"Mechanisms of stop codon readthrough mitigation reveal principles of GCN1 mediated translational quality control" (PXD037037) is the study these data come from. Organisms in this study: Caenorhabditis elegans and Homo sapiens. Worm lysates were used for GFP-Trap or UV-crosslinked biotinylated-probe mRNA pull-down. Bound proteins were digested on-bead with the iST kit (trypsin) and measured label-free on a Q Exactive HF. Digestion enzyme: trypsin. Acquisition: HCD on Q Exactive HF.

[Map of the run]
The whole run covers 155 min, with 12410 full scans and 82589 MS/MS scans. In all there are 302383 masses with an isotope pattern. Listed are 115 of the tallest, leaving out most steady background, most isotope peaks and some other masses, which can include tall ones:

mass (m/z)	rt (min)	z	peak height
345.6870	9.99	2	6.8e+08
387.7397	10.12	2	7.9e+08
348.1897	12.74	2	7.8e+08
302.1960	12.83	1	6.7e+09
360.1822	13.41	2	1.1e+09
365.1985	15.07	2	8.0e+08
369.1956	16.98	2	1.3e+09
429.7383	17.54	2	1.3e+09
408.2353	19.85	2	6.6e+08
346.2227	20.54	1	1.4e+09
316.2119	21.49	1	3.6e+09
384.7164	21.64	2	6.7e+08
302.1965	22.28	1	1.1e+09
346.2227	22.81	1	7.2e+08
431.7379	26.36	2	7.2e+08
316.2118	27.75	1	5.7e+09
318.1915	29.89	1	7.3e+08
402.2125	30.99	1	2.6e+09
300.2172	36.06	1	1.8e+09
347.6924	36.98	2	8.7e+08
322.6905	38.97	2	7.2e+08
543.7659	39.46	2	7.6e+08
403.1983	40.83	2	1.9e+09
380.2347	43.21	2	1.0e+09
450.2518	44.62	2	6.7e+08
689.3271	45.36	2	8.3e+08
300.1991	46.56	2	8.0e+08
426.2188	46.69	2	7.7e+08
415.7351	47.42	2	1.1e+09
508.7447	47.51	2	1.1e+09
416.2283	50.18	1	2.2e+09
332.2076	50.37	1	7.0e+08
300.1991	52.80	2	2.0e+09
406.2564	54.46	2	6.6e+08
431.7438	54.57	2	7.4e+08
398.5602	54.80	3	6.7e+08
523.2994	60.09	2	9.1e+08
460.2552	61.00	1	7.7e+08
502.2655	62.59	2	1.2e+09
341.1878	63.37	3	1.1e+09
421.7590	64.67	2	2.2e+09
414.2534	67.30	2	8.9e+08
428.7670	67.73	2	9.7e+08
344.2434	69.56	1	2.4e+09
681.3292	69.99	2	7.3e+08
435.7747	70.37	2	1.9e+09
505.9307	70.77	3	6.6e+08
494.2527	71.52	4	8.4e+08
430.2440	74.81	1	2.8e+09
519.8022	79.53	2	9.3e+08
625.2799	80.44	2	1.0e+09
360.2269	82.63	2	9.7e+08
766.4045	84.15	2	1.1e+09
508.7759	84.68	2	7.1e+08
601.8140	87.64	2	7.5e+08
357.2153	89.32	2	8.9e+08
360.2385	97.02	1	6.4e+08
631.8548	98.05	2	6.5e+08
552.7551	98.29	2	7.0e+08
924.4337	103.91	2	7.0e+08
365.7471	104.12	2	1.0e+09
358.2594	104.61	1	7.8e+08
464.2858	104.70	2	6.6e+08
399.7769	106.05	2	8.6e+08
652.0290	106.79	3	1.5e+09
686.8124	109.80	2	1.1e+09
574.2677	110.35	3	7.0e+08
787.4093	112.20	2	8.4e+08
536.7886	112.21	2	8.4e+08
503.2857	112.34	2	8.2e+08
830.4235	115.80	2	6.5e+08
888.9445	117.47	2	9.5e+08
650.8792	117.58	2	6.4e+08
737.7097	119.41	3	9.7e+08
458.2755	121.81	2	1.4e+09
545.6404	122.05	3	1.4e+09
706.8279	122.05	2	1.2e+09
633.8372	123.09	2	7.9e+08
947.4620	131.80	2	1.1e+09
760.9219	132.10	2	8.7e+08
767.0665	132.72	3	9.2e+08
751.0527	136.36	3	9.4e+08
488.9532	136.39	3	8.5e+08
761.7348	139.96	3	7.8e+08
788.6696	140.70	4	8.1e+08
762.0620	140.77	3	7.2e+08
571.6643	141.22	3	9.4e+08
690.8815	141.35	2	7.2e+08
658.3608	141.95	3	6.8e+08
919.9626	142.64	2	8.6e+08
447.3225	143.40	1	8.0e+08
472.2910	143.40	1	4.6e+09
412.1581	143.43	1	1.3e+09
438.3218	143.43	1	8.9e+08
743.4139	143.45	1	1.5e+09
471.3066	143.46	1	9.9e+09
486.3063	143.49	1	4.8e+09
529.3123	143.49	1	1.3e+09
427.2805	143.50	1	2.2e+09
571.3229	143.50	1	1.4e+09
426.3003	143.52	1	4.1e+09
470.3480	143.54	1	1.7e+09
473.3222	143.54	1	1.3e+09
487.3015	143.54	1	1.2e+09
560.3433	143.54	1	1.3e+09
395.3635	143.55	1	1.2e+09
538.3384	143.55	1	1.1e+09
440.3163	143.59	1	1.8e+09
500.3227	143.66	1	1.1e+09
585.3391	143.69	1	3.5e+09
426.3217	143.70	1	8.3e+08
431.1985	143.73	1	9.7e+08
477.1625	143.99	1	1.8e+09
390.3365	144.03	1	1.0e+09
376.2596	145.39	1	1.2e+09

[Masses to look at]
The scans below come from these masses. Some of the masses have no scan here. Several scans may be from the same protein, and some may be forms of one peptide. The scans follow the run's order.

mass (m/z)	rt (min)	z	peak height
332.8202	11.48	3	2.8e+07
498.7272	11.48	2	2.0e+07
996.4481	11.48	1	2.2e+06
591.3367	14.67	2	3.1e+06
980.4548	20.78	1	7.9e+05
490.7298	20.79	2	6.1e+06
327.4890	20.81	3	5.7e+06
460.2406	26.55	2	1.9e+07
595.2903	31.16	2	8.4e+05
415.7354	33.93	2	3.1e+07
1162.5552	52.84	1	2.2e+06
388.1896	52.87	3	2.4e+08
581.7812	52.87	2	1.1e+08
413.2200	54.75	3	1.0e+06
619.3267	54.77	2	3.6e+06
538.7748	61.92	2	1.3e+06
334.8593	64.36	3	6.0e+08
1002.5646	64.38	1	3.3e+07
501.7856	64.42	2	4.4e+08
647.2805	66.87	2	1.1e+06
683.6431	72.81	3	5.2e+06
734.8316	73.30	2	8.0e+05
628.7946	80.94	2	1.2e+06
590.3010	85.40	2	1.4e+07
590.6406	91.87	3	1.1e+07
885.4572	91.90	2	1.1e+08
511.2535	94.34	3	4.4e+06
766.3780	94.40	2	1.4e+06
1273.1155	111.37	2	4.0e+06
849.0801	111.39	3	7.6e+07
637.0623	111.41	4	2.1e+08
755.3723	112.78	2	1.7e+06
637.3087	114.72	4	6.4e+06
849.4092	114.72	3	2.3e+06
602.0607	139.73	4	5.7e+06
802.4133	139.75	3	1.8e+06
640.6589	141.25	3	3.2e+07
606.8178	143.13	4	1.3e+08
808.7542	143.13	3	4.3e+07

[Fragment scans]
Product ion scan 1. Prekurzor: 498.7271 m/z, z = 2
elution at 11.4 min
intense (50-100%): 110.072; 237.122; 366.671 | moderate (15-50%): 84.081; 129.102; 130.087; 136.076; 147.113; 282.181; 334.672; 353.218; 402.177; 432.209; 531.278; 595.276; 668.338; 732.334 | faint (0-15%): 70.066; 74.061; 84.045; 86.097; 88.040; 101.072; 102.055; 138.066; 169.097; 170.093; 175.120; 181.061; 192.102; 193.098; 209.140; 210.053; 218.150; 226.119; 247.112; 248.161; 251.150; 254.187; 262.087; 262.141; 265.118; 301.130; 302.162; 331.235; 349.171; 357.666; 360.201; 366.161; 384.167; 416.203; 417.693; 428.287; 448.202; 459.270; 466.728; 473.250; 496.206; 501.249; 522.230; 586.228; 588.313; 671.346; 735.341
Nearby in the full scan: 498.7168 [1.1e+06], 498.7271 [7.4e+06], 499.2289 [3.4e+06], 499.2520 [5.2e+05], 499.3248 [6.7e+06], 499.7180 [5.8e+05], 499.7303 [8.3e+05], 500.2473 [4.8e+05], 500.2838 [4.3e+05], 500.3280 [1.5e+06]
Likeliest peptide: TYHVM(ox)SDK [99%]
Identified fragments: y1 (147.11); y2 (262.14); y3 (349.17); y4 (496.21); y5 (595.28); y6 (732.33); y6(2+) (366.67); y7(2+) (448.20); b2 (265.12); b3 (402.18); b4 (501.25); y1-H2O (129.10); y1-NH3 (130.09); y4-CH4SO (432.21); y5-CH4SO (531.28); y6-CH4SO (668.34); y6-CH4SO(2+) (334.67); y6-H2O(2+) (357.67); y7-CH4SO(2+) (416.20); b3-H2O (384.17); a1 (74.06); a2 (237.12); a4 (473.25); precursor-CH4SO(2+) (466.73); int(VM(ox)) (247.11); int(YH) (301.13); imm. K-NH3 (84.08); imm. D (88.04); imm. H (110.07); imm. Y (136.08)

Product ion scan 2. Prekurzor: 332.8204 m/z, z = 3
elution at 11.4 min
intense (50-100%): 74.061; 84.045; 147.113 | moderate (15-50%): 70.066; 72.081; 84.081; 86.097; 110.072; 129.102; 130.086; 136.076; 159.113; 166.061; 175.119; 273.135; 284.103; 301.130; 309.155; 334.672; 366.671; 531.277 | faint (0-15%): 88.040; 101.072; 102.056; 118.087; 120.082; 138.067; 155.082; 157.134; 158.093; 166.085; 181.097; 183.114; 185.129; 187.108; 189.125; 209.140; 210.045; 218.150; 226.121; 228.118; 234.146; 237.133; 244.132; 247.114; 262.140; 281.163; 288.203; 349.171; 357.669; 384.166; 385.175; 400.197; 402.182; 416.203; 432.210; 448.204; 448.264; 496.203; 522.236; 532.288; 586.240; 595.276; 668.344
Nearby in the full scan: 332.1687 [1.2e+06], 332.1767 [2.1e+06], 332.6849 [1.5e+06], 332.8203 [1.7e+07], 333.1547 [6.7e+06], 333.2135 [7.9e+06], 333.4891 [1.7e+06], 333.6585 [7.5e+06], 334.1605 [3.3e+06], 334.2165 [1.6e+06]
Same neutral mass as scan 1, in a different charge state and at about the same time. The peaks in common include that scan's b3, y1, y2, y3, y4, y5, y6(2+) and y7(2+).
Likeliest peptide: TYHVM(ox)SDK [99%]
Identified fragments: y1 (147.11); y1(2+) (74.06); y2 (262.14); y3 (349.17); y4 (496.20); y5 (595.28); y6(2+) (366.67); y7(2+) (448.20); b3 (402.18); y1-H2O (129.10); y1-NH3 (130.09); y2-H2O (244.13); y3-H2O(2+) (166.09); y4-CH4SO (432.21); y5-CH4SO (531.28); y6-CH4SO(2+) (334.67); y6-H2O(2+) (357.67); y7-CH4SO(2+) (416.20); b3-H2O (384.17); int(HV-CO) (209.14); int(HV) (237.13); int(VM(ox)) (247.11); int(YH-CO) (273.14); int(YH) (301.13); int(YHV) (400.20); imm. V (72.08); imm. K-NH3 (84.08); imm. D (88.04); imm. H (110.07); imm. Y (136.08)

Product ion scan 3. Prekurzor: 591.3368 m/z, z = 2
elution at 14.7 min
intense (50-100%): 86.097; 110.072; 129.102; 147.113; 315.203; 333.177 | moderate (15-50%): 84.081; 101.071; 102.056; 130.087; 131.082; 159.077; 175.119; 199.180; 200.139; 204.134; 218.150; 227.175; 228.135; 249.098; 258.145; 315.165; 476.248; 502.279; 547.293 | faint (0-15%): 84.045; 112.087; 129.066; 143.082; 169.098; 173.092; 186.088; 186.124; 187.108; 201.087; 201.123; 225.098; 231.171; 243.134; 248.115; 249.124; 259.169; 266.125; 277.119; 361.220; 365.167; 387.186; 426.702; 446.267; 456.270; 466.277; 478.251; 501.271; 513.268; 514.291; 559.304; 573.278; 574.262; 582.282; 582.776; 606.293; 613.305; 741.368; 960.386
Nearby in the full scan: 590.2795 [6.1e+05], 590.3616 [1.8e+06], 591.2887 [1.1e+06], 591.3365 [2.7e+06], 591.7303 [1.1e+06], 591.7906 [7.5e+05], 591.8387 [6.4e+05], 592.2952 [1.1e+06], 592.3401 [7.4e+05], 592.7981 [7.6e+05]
Likeliest peptide: AAQHK(cm)VTVAAK [35%]
Identified fragments: y1 (147.11); y2 (218.15); y8(2+) (456.27); b2 (143.08); y1-H2O (129.10); y1-NH3 (130.09); y2-H2O (200.14); y2-NH3 (201.12); y10-NH3(2+) (547.29); imm. Q-NH3 (84.05); imm. K-NH3 (84.08); imm. Q (101.07); imm. H (110.07)

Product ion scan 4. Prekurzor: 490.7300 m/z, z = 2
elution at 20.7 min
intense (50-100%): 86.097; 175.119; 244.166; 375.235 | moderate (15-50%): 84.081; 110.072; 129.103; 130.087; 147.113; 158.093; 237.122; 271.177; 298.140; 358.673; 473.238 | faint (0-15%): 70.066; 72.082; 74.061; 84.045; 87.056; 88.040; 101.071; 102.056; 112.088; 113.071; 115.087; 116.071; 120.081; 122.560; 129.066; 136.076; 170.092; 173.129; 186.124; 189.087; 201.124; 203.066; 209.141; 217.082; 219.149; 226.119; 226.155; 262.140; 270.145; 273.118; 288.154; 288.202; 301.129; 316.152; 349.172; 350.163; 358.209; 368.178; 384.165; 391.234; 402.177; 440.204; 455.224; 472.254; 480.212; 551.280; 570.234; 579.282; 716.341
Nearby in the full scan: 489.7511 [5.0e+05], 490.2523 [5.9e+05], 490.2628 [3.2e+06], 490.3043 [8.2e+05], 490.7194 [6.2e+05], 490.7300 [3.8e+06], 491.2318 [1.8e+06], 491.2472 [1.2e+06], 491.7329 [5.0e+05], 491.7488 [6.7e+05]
Relative to scan 2, this peptide measures about 15.99 Da lighter. Recurring here: scan 2's b3, y1, y2 and y3. Shifted by that mass, divided by the ion's charge: scan 2's y4 to 480.21, y5 to 579.28, y6(2+) to 358.67, y7(2+) to 440.20.
Likeliest peptide: TYHVMSDK [99%]
Identified fragments: y1 (147.11); y2 (262.14); y3 (349.17); y4 (480.21); y5 (579.28); y6 (716.34); y6(2+) (358.67); y7(2+) (440.20); b3 (402.18); y1-H2O (129.10); y1-NH3 (130.09); y6-NH3(2+) (350.16); b3-H2O (384.17); a1 (74.06); a2 (237.12); int(HVM) (368.18); imm. V (72.08); imm. K-NH3 (84.08); imm. D (88.04); imm. H (110.07); imm. Y (136.08)

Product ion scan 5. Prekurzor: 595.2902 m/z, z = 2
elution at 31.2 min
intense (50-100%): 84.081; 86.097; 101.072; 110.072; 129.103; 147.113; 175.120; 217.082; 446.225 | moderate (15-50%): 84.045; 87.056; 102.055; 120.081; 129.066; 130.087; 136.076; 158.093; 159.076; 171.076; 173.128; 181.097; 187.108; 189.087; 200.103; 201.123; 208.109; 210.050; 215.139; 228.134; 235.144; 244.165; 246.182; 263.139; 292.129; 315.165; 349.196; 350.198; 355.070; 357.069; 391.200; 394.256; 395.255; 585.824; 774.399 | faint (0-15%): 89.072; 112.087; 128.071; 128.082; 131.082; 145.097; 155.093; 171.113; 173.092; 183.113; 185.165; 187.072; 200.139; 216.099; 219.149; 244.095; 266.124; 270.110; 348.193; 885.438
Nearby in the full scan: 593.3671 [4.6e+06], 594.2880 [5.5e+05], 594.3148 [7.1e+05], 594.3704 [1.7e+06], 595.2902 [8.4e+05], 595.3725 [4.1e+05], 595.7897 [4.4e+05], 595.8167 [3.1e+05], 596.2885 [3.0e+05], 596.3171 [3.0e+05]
Likeliest peptide: TDAQTNLPSDK [80%]
Identified fragments: y1 (147.11); y4 (446.23); y7 (774.40); b2 (217.08); y1-H2O (129.10); y1-NH3 (130.09); y8-NH3 (885.44); b3-H2O (270.11); a2 (189.09); imm. Q-NH3 (84.05); imm. K-NH3 (84.08); imm. L/I (86.10); imm. N (87.06); imm. Q (101.07)

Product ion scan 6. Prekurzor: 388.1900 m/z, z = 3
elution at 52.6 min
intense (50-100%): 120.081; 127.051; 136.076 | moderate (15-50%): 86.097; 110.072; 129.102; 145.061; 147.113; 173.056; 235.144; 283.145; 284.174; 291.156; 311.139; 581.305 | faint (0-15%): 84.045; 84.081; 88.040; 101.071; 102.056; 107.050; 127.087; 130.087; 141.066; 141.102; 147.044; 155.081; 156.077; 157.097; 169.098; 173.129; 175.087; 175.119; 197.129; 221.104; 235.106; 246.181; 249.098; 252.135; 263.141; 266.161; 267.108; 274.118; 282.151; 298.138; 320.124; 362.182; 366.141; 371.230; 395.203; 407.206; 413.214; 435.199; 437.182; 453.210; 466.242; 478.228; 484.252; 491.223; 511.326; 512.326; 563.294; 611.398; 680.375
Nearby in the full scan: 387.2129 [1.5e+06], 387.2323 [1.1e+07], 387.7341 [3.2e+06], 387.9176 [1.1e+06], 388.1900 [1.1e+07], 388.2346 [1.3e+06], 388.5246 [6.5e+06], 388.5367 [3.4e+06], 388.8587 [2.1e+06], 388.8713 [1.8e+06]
Likeliest peptide: GDFYVPAEHK [99%]
Identified fragments: y1 (147.11); y2 (284.17); y3 (413.21); y4 (484.25); y5 (581.31); y5(2+) (291.16); y6 (680.38); b2 (173.06); b3 (320.12); y1-H2O (129.10); y1-NH3 (130.09); y2-H2O (266.16); y3-H2O (395.20); y4-H2O (466.24); y5-H2O (563.29); y5-H2O(2+) (282.15); a2 (145.06); int(PA-CO) (141.10); int(PA) (169.10); int(VP) (197.13); int(YV-CO) (235.14); int(EH-H2O) (249.10); int(YV) (263.14); int(EH) (267.11); int(FY-CO) (283.15); int(PAE) (298.14); int(FY) (311.14); int(PAEH) (435.20); imm. E-H2O (84.05); imm. K-NH3 (84.08); imm. D (88.04); imm. E (102.06); imm. H (110.07); imm. F (120.08); imm. Y (136.08)

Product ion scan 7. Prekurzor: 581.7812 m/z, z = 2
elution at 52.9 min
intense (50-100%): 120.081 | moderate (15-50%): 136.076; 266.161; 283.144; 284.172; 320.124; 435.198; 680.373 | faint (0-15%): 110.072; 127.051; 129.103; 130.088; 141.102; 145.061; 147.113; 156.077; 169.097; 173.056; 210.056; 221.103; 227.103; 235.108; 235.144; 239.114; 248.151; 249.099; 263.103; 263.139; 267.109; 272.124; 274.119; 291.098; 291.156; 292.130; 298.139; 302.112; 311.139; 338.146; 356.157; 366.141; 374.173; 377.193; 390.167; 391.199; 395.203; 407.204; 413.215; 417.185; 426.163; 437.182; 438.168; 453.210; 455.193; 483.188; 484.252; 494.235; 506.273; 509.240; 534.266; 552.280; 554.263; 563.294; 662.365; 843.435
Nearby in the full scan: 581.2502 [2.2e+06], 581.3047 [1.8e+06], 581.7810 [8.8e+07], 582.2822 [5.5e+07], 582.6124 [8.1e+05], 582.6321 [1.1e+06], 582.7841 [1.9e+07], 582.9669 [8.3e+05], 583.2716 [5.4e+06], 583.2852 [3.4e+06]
Same neutral mass as scan 6, in a different charge state and at about the same time. The peaks in common include scan 6's b2, b3, y1, y2, y3, y4, y5(2+) and y6.
Likeliest peptide: GDFYVPAEHK [99%]
Identified fragments: y1 (147.11); y2 (284.17); y3 (413.22); y4 (484.25); y5(2+) (291.16); y6 (680.37); y7 (843.44); b2 (173.06); b3 (320.12); b4 (483.19); y1-H2O (129.10); y1-NH3 (130.09); y2-H2O (266.16); y3-H2O (395.20); y5-H2O (563.29); y6-H2O (662.37); b3-H2O (302.11); a2 (145.06); a3 (292.13); a4 (455.19); int(PA-CO) (141.10); int(PA) (169.10); int(DF-CO) (235.11); int(YV-CO) (235.14); int(EH-CO) (239.11); int(EH-H2O) (249.10); int(DF) (263.10); int(YV) (263.14); int(EH) (267.11); int(FY-CO) (283.14); int(PAE) (298.14); int(FY) (311.14); int(AEH) (338.15); int(PAEH) (435.20); imm. H (110.07); imm. F (120.08); imm. Y (136.08)

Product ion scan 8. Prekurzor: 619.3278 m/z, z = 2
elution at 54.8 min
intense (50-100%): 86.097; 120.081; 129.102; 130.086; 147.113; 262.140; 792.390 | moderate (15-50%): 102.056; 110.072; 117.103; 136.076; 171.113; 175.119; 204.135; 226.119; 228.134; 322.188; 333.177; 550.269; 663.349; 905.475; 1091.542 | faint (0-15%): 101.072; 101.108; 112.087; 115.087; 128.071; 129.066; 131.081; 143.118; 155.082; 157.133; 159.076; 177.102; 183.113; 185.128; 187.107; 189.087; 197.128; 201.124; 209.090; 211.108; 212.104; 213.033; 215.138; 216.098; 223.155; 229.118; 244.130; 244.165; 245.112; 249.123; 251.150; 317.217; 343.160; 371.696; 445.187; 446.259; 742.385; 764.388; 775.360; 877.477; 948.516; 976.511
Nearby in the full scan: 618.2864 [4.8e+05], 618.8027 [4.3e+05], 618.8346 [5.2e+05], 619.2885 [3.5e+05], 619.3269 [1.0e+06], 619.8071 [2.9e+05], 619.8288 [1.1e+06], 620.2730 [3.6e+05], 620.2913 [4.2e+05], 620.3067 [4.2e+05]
Likeliest peptide: RYTEIELADK [99%]
Identified fragments: y1 (147.11); y2 (262.14); y3 (333.18); y4 (446.26); b4 (550.27); b5 (663.35); b6 (792.39); b7 (905.48); b8 (976.51); b9 (1091.54); y1-H2O (129.10); y1-NH3 (130.09); y2-H2O (244.13); y2-NH3 (245.11); b6-NH3 (775.36); a7 (877.48); a8 (948.52); int(LA-CO) (157.13); int(LA) (185.13); imm. L/I (86.10); imm. K (101.11); imm. E (102.06); imm. R-NH3 (112.09); imm. Y (136.08)

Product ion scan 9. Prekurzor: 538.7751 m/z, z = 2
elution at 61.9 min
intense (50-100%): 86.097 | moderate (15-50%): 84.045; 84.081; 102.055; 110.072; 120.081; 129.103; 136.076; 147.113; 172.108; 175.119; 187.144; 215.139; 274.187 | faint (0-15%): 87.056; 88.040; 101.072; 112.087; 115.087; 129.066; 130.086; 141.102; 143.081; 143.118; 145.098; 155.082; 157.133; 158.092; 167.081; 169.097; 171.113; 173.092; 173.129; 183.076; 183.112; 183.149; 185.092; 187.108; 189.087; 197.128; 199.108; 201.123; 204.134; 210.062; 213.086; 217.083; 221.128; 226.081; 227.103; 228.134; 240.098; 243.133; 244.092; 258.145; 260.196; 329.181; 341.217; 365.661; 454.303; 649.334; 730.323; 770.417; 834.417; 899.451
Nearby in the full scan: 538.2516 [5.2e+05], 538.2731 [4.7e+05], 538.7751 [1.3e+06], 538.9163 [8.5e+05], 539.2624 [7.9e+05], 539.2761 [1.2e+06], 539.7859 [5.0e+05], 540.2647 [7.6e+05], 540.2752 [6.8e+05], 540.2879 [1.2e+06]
Likeliest peptide: IENALM(ox)DVR [99%]
Identified fragments: y1 (175.12); y2 (274.19); y5 (649.33); y7 (834.42); b2 (243.13); y1-NH3 (158.09); y7-CH4SO (770.42); a2 (215.14); a3 (329.18); imm. E-H2O (84.05); imm. L/I (86.10); imm. N (87.06); imm. D (88.04); imm. E (102.06); imm. R-NH3 (112.09)

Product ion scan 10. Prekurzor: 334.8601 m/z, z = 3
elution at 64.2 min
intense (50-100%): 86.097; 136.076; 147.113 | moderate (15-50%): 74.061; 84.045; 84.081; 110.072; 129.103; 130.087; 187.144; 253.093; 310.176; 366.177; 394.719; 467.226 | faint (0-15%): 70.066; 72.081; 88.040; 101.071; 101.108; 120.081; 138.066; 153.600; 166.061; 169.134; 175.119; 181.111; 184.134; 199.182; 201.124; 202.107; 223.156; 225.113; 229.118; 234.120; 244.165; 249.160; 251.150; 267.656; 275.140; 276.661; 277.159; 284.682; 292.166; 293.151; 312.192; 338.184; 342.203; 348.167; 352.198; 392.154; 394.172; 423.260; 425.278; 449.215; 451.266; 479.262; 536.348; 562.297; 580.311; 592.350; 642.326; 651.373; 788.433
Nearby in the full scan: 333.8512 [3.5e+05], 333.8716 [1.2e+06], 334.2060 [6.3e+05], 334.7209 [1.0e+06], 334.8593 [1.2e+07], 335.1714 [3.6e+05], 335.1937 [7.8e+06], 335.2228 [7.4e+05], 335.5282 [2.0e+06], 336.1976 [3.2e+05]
Likeliest peptide: TIHDLLYK [99%]
Identified fragments: y1 (147.11); y1(2+) (74.06); y2 (310.18); y3 (423.26); y4 (536.35); y5 (651.37); y6 (788.43); y6(2+) (394.72); y7(2+) (451.27); b3 (352.20); b4 (467.23); b4(2+) (234.12); b5 (580.31); y1-H2O (129.10); y1-NH3 (130.09); y2-H2O (292.17); y2-NH3 (293.15); b4-H2O (449.22); b4-H2O(2+) (225.11); b5-H2O (562.30); a2 (187.14); int(DL-CO) (201.12); int(IH-CO) (223.16); int(DL) (229.12); int(IH) (251.15); int(HD) (253.09); int(DLL) (342.20); int(IHD) (366.18); int(IHDL) (479.26); imm. K-NH3 (84.08); imm. L/I (86.10); imm. D (88.04); imm. K (101.11); imm. H (110.07); imm. Y (136.08)

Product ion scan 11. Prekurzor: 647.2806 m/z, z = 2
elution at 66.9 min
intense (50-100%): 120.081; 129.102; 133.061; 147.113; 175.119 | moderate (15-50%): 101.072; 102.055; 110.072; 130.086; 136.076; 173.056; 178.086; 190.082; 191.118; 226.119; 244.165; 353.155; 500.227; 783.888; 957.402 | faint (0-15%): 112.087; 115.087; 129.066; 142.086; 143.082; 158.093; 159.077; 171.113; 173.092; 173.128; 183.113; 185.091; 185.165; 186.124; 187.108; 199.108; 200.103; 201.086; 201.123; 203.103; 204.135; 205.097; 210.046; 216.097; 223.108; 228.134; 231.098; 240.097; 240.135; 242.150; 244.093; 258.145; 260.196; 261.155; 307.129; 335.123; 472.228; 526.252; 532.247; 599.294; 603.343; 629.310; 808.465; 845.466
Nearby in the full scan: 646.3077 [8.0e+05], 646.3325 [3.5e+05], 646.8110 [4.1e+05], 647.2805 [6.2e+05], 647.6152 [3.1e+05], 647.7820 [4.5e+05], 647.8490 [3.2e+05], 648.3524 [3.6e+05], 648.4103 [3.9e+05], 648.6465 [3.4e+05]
Likeliest peptide: TNHFVEGGDFGN [99%]
Identified fragments: y1 (133.06); y2 (190.08); b2 (216.10); b3 (353.16); b4 (500.23); b5 (599.29); b9 (957.40); y2-NH3 (173.06); a4 (472.23); int(EGG) (244.09); imm. E (102.06); imm. H (110.07); imm. F (120.08)

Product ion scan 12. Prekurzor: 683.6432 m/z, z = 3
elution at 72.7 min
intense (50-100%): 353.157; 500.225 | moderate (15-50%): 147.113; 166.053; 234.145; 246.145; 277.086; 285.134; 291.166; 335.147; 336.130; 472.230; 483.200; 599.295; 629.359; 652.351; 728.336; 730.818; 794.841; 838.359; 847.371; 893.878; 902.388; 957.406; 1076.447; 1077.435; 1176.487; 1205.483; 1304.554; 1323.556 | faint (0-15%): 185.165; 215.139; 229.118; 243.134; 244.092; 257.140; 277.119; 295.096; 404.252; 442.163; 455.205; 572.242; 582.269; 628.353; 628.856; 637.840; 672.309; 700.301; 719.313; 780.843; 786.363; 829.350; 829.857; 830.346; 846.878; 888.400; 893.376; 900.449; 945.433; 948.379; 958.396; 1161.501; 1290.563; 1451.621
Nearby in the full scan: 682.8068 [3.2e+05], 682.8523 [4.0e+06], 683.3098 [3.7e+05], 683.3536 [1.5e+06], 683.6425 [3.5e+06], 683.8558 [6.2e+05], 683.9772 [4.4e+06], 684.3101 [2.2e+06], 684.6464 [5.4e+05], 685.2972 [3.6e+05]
Against scan 11, the neutral mass is about 755.36 Da heavier. Recurring here: that scan's b3, b4, b5 and b9. Moved by the same mass: scan 11's y2 to 945.43 (y8 here).
Likeliest peptide: TNHFVEGGDFGNREDQIN [99%]
Identified fragments: y2 (246.15); y8 (945.43); b3 (353.16); b4 (500.23); b5 (599.30); b6 (728.34); b9 (957.41); b11 (1161.50); b14(2+) (780.84); b15(2+) (838.36); b16(2+) (902.39); y2-NH3 (229.12); y12-NH3 (1304.55); b3-H2O (335.15); b3-NH3 (336.13); b4-NH3 (483.20); b5-NH3 (582.27); b11-H2O(2+) (572.24); b15-H2O(2+) (829.35); b16-H2O(2+) (893.38); b16-NH3(2+) (893.88); a4 (472.23); int(DQ) (244.09); int(HF-CO) (257.14); int(HF) (285.13); b15-H2O(2+) M+1 (829.86)

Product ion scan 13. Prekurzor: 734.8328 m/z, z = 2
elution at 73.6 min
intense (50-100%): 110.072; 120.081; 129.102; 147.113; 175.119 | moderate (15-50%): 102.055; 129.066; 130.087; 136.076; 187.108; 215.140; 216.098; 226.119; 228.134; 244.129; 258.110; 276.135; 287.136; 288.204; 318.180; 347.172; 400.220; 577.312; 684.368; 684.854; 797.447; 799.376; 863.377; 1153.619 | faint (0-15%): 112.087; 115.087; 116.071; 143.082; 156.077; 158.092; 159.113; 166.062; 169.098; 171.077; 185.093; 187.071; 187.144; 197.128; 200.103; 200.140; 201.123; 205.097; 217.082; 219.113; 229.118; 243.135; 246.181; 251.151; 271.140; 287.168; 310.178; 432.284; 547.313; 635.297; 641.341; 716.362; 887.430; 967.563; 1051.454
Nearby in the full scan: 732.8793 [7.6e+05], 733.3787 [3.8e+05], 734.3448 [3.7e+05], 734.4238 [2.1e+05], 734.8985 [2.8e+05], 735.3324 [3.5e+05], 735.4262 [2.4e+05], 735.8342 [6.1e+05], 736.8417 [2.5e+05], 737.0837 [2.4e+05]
Likeliest peptide: GAFAATSPSM(ox)TQFH [45%]
Identified fragments: y1 (156.08); y7 (863.38); y9 (1051.45); b2 (129.07); b3 (276.14); b4 (347.17); y7-CH4SO (799.38); int(AAT-H2O) (226.12); int(AAT) (244.13); imm. H (110.07); imm. F (120.08)

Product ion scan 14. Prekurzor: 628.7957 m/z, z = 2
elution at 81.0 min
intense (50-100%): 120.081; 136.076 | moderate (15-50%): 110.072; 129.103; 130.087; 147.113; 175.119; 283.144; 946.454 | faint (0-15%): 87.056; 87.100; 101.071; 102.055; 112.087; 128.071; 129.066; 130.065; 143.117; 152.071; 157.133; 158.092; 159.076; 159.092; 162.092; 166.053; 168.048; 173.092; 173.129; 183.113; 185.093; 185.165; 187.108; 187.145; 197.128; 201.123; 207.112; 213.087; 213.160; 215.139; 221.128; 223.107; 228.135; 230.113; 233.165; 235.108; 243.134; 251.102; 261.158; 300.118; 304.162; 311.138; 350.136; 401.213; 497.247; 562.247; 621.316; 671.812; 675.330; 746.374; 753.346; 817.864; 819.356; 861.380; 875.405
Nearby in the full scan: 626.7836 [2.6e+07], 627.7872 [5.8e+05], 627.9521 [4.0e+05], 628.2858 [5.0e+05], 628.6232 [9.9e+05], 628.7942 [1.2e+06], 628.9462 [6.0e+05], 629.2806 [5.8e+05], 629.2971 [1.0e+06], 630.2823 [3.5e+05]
Likeliest peptide: FYAEALEEER [99%]
Identified fragments: y1 (175.12); y2 (304.16); y4 (562.25); y5 (675.33); y6 (746.37); y7 (875.41); y8 (946.45); b2 (311.14); y1-NH3 (158.09); a2 (283.14); int(YA-CO) (207.11); int(LE-CO) (215.14); int(YA) (235.11); int(LE) (243.13); imm. E (102.06); imm. R-NH3 (112.09); imm. F (120.08); imm. Y (136.08)

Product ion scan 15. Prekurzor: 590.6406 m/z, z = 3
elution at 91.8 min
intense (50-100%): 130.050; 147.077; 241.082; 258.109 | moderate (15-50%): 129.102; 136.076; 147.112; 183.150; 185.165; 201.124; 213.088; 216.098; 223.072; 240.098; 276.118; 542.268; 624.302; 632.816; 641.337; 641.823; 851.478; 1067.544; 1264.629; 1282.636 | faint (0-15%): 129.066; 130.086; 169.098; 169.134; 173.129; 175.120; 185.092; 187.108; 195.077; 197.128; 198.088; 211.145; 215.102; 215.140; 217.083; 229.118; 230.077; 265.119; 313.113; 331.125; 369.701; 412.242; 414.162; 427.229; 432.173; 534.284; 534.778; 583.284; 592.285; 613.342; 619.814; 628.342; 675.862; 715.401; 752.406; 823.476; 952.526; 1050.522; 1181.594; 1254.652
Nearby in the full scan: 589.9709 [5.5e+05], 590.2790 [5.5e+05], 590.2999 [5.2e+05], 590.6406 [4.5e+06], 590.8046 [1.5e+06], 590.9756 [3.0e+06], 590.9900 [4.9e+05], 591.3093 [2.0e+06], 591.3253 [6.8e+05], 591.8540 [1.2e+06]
Likeliest peptide: VDGNRVPITDNTIVEQ [99%]
Identified fragments: y1 (147.08); y2 (276.12); b2 (215.10); b5 (542.27); b6 (641.34); b7(2+) (369.70); b8 (851.48); b9 (952.53); b10 (1067.54); b10(2+) (534.28); b11 (1181.59); b12 (1282.64); b12(2+) (641.82); y1-H2O (129.07); y1-NH3 (130.05); y2-H2O (258.11); b6-NH3 (624.30); b10-NH3 (1050.52); b12-H2O (1264.63); b12-H2O(2+) (632.82); a2 (187.11); a6 (613.34); a8 (823.48); a12 (1254.65); int(VP-CO) (169.13); int(PI-CO) (183.15); int(VP) (197.13); int(NT-H2O) (198.09); int(VE-CO) (201.12); int(PI) (211.15); int(IT) (215.14); int(NT) (216.10); int(TD) (217.08); int(VE) (229.12); int(DN) (230.08); int(TDN-H2O) (313.11); int(TDN) (331.13); int(TDNT) (432.17)

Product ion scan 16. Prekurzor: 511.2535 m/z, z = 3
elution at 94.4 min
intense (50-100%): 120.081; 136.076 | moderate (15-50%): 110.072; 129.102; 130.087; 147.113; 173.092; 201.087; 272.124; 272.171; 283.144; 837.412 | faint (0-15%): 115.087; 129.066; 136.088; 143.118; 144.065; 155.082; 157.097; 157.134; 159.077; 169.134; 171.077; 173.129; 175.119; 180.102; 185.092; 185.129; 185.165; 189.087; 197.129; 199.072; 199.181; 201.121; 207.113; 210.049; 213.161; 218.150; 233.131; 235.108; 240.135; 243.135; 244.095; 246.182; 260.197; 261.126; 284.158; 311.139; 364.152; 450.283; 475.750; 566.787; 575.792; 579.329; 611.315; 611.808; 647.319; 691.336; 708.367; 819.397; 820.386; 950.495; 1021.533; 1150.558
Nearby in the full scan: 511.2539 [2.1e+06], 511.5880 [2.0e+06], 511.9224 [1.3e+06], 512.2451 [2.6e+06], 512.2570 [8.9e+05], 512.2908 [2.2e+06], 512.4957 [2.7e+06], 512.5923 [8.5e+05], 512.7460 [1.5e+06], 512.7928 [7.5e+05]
Relative to scan 14, the neutral mass is about 275.16 Da heavier. The peaks in common include scan 14's b2. Moved by the same mass: scan 14's y1 to 450.28 (y3 here), y2 to 579.33 (y4 here), y4 to 837.41 (y6 here), y5 to 950.50 (y7 here), y6 to 1021.53 (y8 here).
Likeliest peptide: FYAEALEEERFK [99%]
Identified fragments: y1 (147.11); y3 (450.28); y4 (579.33); y5 (708.37); y6 (837.41); y7 (950.50); y7(2+) (475.75); y8 (1021.53); y9(2+) (575.79); y10(2+) (611.32); b2 (311.14); y1-H2O (129.10); y1-NH3 (130.09); y5-NH3 (691.34); y6-H2O (819.40); y6-NH3 (820.39); y9-H2O(2+) (566.79); a2 (283.14); int(AL-CO) (157.13); int(AE-CO) (173.09); int(AL) (185.13); int(AE) (201.09); int(YA-CO) (207.11); int(YA) (235.11); int(LE) (243.14); int(AEA) (272.12); int(YAE) (364.15); imm. F (120.08); imm. Y (136.08)

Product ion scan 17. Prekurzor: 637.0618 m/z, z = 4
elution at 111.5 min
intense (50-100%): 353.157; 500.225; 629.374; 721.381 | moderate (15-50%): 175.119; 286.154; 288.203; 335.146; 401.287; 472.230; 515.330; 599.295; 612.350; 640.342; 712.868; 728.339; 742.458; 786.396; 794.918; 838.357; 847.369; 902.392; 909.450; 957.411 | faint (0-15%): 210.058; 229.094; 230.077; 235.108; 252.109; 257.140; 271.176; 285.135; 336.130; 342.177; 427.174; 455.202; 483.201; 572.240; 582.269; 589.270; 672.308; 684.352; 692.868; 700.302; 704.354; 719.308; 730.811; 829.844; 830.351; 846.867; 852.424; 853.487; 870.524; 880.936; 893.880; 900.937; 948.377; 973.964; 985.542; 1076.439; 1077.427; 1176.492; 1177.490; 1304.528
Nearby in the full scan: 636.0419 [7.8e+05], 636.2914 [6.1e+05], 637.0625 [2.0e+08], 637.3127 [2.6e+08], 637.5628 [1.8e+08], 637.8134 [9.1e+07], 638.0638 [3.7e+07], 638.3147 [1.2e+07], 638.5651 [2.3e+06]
Compared with scan 12, this peptide measures about 496.31 Da heavier. The peaks in common include scan 12's b3, b4, b5, b6, b9, b15(2+) and b16(2+). Moved by the same mass: scan 12's y2 to 742.46 (y6 here).
Likeliest peptide: TNHFVEGGDFGNREDQINNLLR [99%]
Identified fragments: y1 (175.12); y2 (288.20); y3 (401.29); y4 (515.33); y5 (629.37); y6 (742.46); y7 (870.52); y8 (985.54); y11(2+) (692.87); y12(2+) (721.38); y13(2+) (794.92); y14(2+) (852.42); y15(2+) (880.94); y16(2+) (909.45); y17(2+) (973.96); b3 (353.16); b4 (500.23); b5 (599.30); b6 (728.34); b9 (957.41); b15(2+) (838.36); b16(2+) (902.39); y2-NH3 (271.18); y5-NH3 (612.35); y7-NH3 (853.49); y11-NH3(2+) (684.35); y12-NH3(2+) (712.87); y13-NH3(2+) (786.40); y16-NH3(2+) (900.94); b3-H2O (335.15); b3-NH3 (336.13); b4-NH3 (483.20); b5-NH3 (582.27); b11-H2O(2+) (572.24); b15-NH3(2+) (829.84); b16-NH3(2+) (893.88); a4 (472.23); int(NN) (229.09); int(GGD) (230.08); int(NH) (252.11); int(HF-CO) (257.14); int(HF) (285.14); int(INN) (342.18); b15-NH3(2+) M+1 (830.35)

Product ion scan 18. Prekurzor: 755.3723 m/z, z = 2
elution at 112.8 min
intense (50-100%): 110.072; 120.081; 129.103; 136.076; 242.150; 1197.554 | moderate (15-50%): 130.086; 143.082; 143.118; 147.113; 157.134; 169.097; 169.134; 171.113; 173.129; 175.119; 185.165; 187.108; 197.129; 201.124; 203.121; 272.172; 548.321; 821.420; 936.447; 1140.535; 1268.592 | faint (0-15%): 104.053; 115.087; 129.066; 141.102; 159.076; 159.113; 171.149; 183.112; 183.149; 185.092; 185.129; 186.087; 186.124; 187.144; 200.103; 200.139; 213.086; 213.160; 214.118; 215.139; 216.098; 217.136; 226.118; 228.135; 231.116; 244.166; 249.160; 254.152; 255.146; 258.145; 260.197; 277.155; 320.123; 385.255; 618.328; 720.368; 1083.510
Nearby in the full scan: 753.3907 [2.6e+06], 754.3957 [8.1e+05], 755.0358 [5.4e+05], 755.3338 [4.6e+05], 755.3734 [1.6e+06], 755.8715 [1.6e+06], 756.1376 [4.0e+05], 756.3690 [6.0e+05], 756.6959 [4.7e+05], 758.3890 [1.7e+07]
Likeliest peptide: AAVAGGFDTGDYLPR [99%]
Identified fragments: y1 (175.12); y2 (272.17); y3 (385.26); y4 (548.32); y6 (720.37); y7 (821.42); y8 (936.45); y9 (1083.51); y10 (1140.54); y11 (1197.55); y12 (1268.59); b2 (143.08); b3 (242.15); y2-NH3 (255.15); a2 (115.09); int(AG) (129.07); int(AV-CO) (143.12); int(TG) (159.08); int(AV) (171.11); int(AGG) (186.09); int(VAG) (228.14); int(YL-CO) (249.16); int(YL) (277.16); int(GFD) (320.12); imm. F (120.08); imm. Y (136.08)

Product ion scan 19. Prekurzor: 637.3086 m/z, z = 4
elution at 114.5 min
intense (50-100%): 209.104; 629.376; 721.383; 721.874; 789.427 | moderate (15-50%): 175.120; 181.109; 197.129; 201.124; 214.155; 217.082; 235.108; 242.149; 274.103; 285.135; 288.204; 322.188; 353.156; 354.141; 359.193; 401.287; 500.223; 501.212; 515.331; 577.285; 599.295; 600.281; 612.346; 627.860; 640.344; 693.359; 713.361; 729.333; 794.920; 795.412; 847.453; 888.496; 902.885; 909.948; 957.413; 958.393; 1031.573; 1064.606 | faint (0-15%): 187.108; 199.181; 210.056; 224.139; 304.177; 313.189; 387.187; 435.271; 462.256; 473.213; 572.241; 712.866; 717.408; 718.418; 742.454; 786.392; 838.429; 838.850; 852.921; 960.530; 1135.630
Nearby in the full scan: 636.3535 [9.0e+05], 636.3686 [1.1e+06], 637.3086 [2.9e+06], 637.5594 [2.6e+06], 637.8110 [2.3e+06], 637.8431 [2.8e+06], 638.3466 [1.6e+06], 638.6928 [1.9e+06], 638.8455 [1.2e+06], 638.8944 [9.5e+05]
Relative to scan 17, the neutral mass is about 0.99 Da heavier. The peaks in common include scan 17's b5, b9, y1, y2, y3, y4, y5 and y6. Moved by the same mass, divided by the ion's charge: scan 17's b15(2+) to 838.85, b16(2+) to 902.89, y11(2+) to 693.36, y12(2+) to 721.87, y13(2+) to 795.41.
Likeliest peptide: TNHFVEGGDFGN(deam)REDQINNLLR [85%]
Identified fragments: y1 (175.12); y2 (288.20); y3 (401.29); y4 (515.33); y5 (629.38); y6 (742.45); y11(2+) (693.36); y12(2+) (721.87); y13(2+) (795.41); y14(2+) (852.92); y16(2+) (909.95); b3 (353.16); b4 (500.22); b5 (599.30); b9 (957.41); b15(2+) (838.85); b16(2+) (902.89); y5-NH3 (612.35); y12-H2O(2+) (712.87); y12-NH3(2+) (713.36); y13-H2O(2+) (786.39); b11-H2O(2+) (572.24)

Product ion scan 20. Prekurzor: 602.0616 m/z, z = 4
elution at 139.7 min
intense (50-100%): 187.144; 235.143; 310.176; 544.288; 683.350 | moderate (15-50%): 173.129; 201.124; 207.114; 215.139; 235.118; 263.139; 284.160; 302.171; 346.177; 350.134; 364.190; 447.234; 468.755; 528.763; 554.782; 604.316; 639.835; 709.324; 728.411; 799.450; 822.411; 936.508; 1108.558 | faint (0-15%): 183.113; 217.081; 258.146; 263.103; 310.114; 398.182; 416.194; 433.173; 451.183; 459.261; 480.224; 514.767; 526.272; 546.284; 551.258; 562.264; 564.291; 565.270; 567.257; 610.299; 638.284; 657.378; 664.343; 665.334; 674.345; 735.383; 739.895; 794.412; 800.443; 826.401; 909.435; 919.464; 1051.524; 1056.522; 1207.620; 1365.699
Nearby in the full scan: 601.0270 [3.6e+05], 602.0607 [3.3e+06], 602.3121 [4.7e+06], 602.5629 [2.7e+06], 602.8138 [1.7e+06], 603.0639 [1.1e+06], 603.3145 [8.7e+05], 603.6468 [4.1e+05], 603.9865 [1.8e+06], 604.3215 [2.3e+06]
Likeliest peptide: YVTLSFDTISAVGDHAALPHYK [99%]
Identified fragments: y2 (310.18); y3 (447.23); y4 (544.29); y5 (657.38); y6 (728.41); y7 (799.45); y8 (936.51); y8(2+) (468.76); y9 (1051.52); y9(2+) (526.27); y10 (1108.56); y10(2+) (554.78); y11 (1207.62); y11(2+) (604.32); y12(2+) (639.84); y13 (1365.70); y13(2+) (683.35); y14(2+) (739.90); b2 (263.14); b3 (364.19); b7 (826.40); y13-H2O(2+) (674.35); b3-H2O (346.18); b4-H2O (459.26); b8-H2O (909.44); a2 (235.14); int(VT-CO) (173.13); int(VT-H2O) (183.11); int(TL-CO) (187.14); int(VT) (201.12); int(TL) (215.14); int(DT) (217.08); int(PH) (235.12); int(SAV) (258.15); int(FD) (263.10); int(TLS-H2O) (284.16); int(TLS) (302.17); int(GDH) (310.11); int(SFD) (350.13); int(PHY) (398.18); int(SFDT) (451.18)

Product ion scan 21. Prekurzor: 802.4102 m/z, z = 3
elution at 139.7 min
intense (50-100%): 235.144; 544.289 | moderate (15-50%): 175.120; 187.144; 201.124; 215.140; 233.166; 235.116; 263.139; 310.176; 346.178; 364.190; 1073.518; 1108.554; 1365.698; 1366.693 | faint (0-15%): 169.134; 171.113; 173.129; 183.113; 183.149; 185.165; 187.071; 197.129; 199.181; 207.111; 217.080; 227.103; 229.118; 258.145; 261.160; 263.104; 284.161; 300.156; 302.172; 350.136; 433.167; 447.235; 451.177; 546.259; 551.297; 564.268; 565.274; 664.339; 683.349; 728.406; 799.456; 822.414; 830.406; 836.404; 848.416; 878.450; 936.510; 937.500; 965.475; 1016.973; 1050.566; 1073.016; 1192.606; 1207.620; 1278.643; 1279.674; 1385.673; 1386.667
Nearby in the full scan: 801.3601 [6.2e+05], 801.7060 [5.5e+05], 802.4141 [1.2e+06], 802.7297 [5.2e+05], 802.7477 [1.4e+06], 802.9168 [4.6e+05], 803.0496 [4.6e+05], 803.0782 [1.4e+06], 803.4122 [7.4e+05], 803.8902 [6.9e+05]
Same neutral mass as scan 20, at another charge and at about the same time. Shared peaks include that scan's y4, y6, y7, y8, y10, y11, y13 and y13(2+).
Likeliest peptide: YVTLSFDTISAVGDHAALPHYK [99%]
Identified fragments: y2 (310.18); y3 (447.24); y4 (544.29); y6 (728.41); y7 (799.46); y8 (936.51); y10 (1108.55); y11 (1207.62); y13 (1365.70); y13(2+) (683.35); b2 (263.14); b3 (364.19); b3-H2O (346.18); b12-H2O (1279.67); b16-H2O(2+) (830.41); a2 (235.14); int(AV) (171.11); int(VT-CO) (173.13); int(VT-H2O) (183.11); int(TL-CO) (187.14); int(TL-H2O) (197.13); int(VT) (201.12); int(TL) (215.14); int(DT) (217.08); int(SAV) (258.15); int(FD) (263.10); int(TLS-H2O) (284.16); int(TLS) (302.17); int(SFD) (350.14); y13 M+1 (1366.69)

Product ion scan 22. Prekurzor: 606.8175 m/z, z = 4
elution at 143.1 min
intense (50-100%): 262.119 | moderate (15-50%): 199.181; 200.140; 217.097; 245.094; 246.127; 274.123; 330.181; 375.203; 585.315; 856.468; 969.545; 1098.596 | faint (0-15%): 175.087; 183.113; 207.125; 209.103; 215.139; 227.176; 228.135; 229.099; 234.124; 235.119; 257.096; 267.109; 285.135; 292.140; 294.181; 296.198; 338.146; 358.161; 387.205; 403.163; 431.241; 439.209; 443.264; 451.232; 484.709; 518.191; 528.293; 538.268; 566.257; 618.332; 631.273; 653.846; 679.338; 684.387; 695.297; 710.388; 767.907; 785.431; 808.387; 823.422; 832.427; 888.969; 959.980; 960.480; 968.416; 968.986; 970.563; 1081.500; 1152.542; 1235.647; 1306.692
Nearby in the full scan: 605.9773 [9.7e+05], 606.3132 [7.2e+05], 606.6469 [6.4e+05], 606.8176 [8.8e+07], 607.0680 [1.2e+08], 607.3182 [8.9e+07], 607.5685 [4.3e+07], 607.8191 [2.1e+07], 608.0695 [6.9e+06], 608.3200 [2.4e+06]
Likeliest peptide: FNIIC(cam)LEDLAHEIATVGPHFK [99%]
Identified fragments: y2 (294.18); y3 (431.24); y4 (528.29); y5 (585.32); y6 (684.39); y7 (785.43); y8 (856.47); y9 (969.55); y10 (1098.60); y11 (1235.65); y11(2+) (618.33); y12 (1306.69); y12(2+) (653.85); y13(2+) (710.39); y14(2+) (767.91); y15(2+) (832.43); y16(2+) (888.97); y17(2+) (968.99); b2 (262.12); b3 (375.20); y15-H2O(2+) (823.42); y17-H2O(2+) (959.98); y17-NH3(2+) (960.48); b2-NH3 (245.09); a2 (234.12); int(II-CO) (199.18); int(NI-CO) (200.14); int(PH-CO) (207.13); int(AH) (209.10); int(II) (227.18); int(NI) (228.14); int(PH) (235.12); int(IC(cam)-CO) (246.13); int(HE) (267.11); int(IC(cam)) (274.12); int(HF) (285.14); int(GPH) (292.14); int(AHE) (338.15); int(LED) (358.16); int(IIC(cam)) (387.21); int(C(cam)LE) (403.16); int(GPHF) (439.21); int(LAHE) (451.23); int(C(cam)LED) (518.19)

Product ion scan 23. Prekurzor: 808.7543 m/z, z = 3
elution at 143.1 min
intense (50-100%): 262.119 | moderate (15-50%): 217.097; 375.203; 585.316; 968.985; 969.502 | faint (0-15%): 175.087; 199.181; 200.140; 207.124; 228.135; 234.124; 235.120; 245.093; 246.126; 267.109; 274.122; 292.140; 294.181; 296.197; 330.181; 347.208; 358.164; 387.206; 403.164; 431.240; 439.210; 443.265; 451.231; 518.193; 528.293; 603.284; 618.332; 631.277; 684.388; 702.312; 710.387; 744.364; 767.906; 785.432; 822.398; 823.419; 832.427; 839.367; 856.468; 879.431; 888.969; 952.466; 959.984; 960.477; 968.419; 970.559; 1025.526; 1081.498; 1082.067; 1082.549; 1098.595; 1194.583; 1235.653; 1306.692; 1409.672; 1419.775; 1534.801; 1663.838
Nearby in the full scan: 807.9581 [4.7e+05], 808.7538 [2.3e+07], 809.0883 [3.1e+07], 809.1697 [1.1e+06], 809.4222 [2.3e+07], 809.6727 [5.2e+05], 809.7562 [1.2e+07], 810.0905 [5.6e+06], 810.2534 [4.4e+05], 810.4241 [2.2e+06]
Same neutral mass as scan 22, at another charge and at about the same time. The peaks in common include scan 22's y11, y11(2+), y12, y13(2+), y14(2+), y15(2+), y16(2+) and y17(2+).
Likeliest peptide: FNIIC(cam)LEDLAHEIATVGPHFK [99%]
Identified fragments: y2 (294.18); y3 (431.24); y4 (528.29); y5 (585.32); y6 (684.39); y7 (785.43); y8 (856.47); y10 (1098.60); y11 (1235.65); y11(2+) (618.33); y12 (1306.69); y13 (1419.78); y13(2+) (710.39); y14 (1534.80); y14(2+) (767.91); y15 (1663.84); y15(2+) (832.43); y16(2+) (888.97); y17(2+) (968.99); y18(2+) (1025.53); y19(2+) (1082.07); b2 (262.12); b3 (375.20); y15-H2O(2+) (823.42); y17-H2O(2+) (959.98); y17-NH3(2+) (960.48); b2-NH3 (245.09); a2 (234.12); a3 (347.21); int(NI-CO) (200.14); int(PH-CO) (207.12); int(NI) (228.14); int(PH) (235.12); int(IC(cam)-CO) (246.13); int(HE) (267.11); int(IC(cam)) (274.12); int(GPH) (292.14); int(LED) (358.16); int(IIC(cam)) (387.21); int(C(cam)LE) (403.16); int(GPHF) (439.21); int(LAHE) (451.23); int(C(cam)LED) (518.19)

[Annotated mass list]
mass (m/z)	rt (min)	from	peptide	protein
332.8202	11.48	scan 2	TYHVM(ox)SDK	C12D12.1
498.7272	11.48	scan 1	TYHVM(ox)SDK	C12D12.1
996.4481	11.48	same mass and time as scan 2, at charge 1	TYHVM(ox)SDK	C12D12.1
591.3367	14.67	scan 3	AAQHK(cm)VTVAAK (only a guess)	rpl-7, if the peptide is right
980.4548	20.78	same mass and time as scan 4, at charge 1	TYHVMSDK	C12D12.1
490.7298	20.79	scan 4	TYHVMSDK	C12D12.1
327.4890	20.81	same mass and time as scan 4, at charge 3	TYHVMSDK	C12D12.1
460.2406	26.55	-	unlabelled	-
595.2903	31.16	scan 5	TDAQTNLPSDK (uncertain)	Secreted protein (Q22390), if the peptide is right
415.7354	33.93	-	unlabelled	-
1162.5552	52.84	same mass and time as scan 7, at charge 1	GDFYVPAEHK	rpl-7
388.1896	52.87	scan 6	GDFYVPAEHK	rpl-7
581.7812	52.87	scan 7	GDFYVPAEHK	rpl-7
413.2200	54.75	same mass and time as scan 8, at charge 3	RYTEIELADK	app-1
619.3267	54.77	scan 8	RYTEIELADK	app-1
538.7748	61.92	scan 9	IENALM(ox)DVR	C15H9.4
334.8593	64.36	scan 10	TIHDLLYK	rpl-7
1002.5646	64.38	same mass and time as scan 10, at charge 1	TIHDLLYK	rpl-7
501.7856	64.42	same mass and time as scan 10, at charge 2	TIHDLLYK	rpl-7
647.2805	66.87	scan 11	TNHFVEGGDFGN	rpl-7
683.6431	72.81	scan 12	TNHFVEGGDFGNREDQIN	rpl-7
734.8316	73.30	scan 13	GAFAATSPSM(ox)TQFH (only a guess)	C12D12.1, if the peptide is right
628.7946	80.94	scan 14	FYAEALEEER	C15H9.4
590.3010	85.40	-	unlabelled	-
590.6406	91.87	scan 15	VDGNRVPITDNTIVEQ	rpl-7
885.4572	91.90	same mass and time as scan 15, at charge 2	VDGNRVPITDNTIVEQ	rpl-7
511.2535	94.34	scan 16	FYAEALEEERFK	C15H9.4
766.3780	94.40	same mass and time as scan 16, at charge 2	FYAEALEEERFK	C15H9.4
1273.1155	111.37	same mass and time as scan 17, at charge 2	TNHFVEGGDFGNREDQINNLLR	rpl-7
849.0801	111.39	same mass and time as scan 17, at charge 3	TNHFVEGGDFGNREDQINNLLR	rpl-7
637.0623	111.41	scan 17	TNHFVEGGDFGNREDQINNLLR	rpl-7
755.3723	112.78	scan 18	AAVAGGFDTGDYLPR	Secreted protein (Q22390)
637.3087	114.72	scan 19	TNHFVEGGDFGN(deam)REDQINNLLR	rpl-7
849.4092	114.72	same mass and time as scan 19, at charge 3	TNHFVEGGDFGN(deam)REDQINNLLR	rpl-7
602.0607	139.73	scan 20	YVTLSFDTISAVGDHAALPHYK	app-1
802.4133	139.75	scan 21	YVTLSFDTISAVGDHAALPHYK	app-1
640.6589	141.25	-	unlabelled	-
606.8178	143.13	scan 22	FNIIC(cam)LEDLAHEIATVGPHFK	rpl-7
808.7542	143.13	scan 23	FNIIC(cam)LEDLAHEIATVGPHFK	rpl-7

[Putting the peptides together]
- Scans 6, 7, 10, 11, 12, 15, 17, 19, 22 and 23: 7 peptides of Large ribosomal subunit protein uL30 (rpl-7, O01802). These scans cover residues 75-84, 145-152, 158-173, 178-198 and 220-241 of its 244 residues. Scan 3 may belong here too.
- Scans 8, 20 and 21: 2 peptides of Xaa-Pro aminopeptidase app-1 (app-1, O44750). These scans cover residues 353-362 and 373-394 of its 616 residues.
- Scans 9, 14 and 16: 3 peptides of Transmembrane and coiled-coil domains protein 2 (C15H9.4, Q18025). These scans cover residues 304-315 and 372-380 of its 467 residues.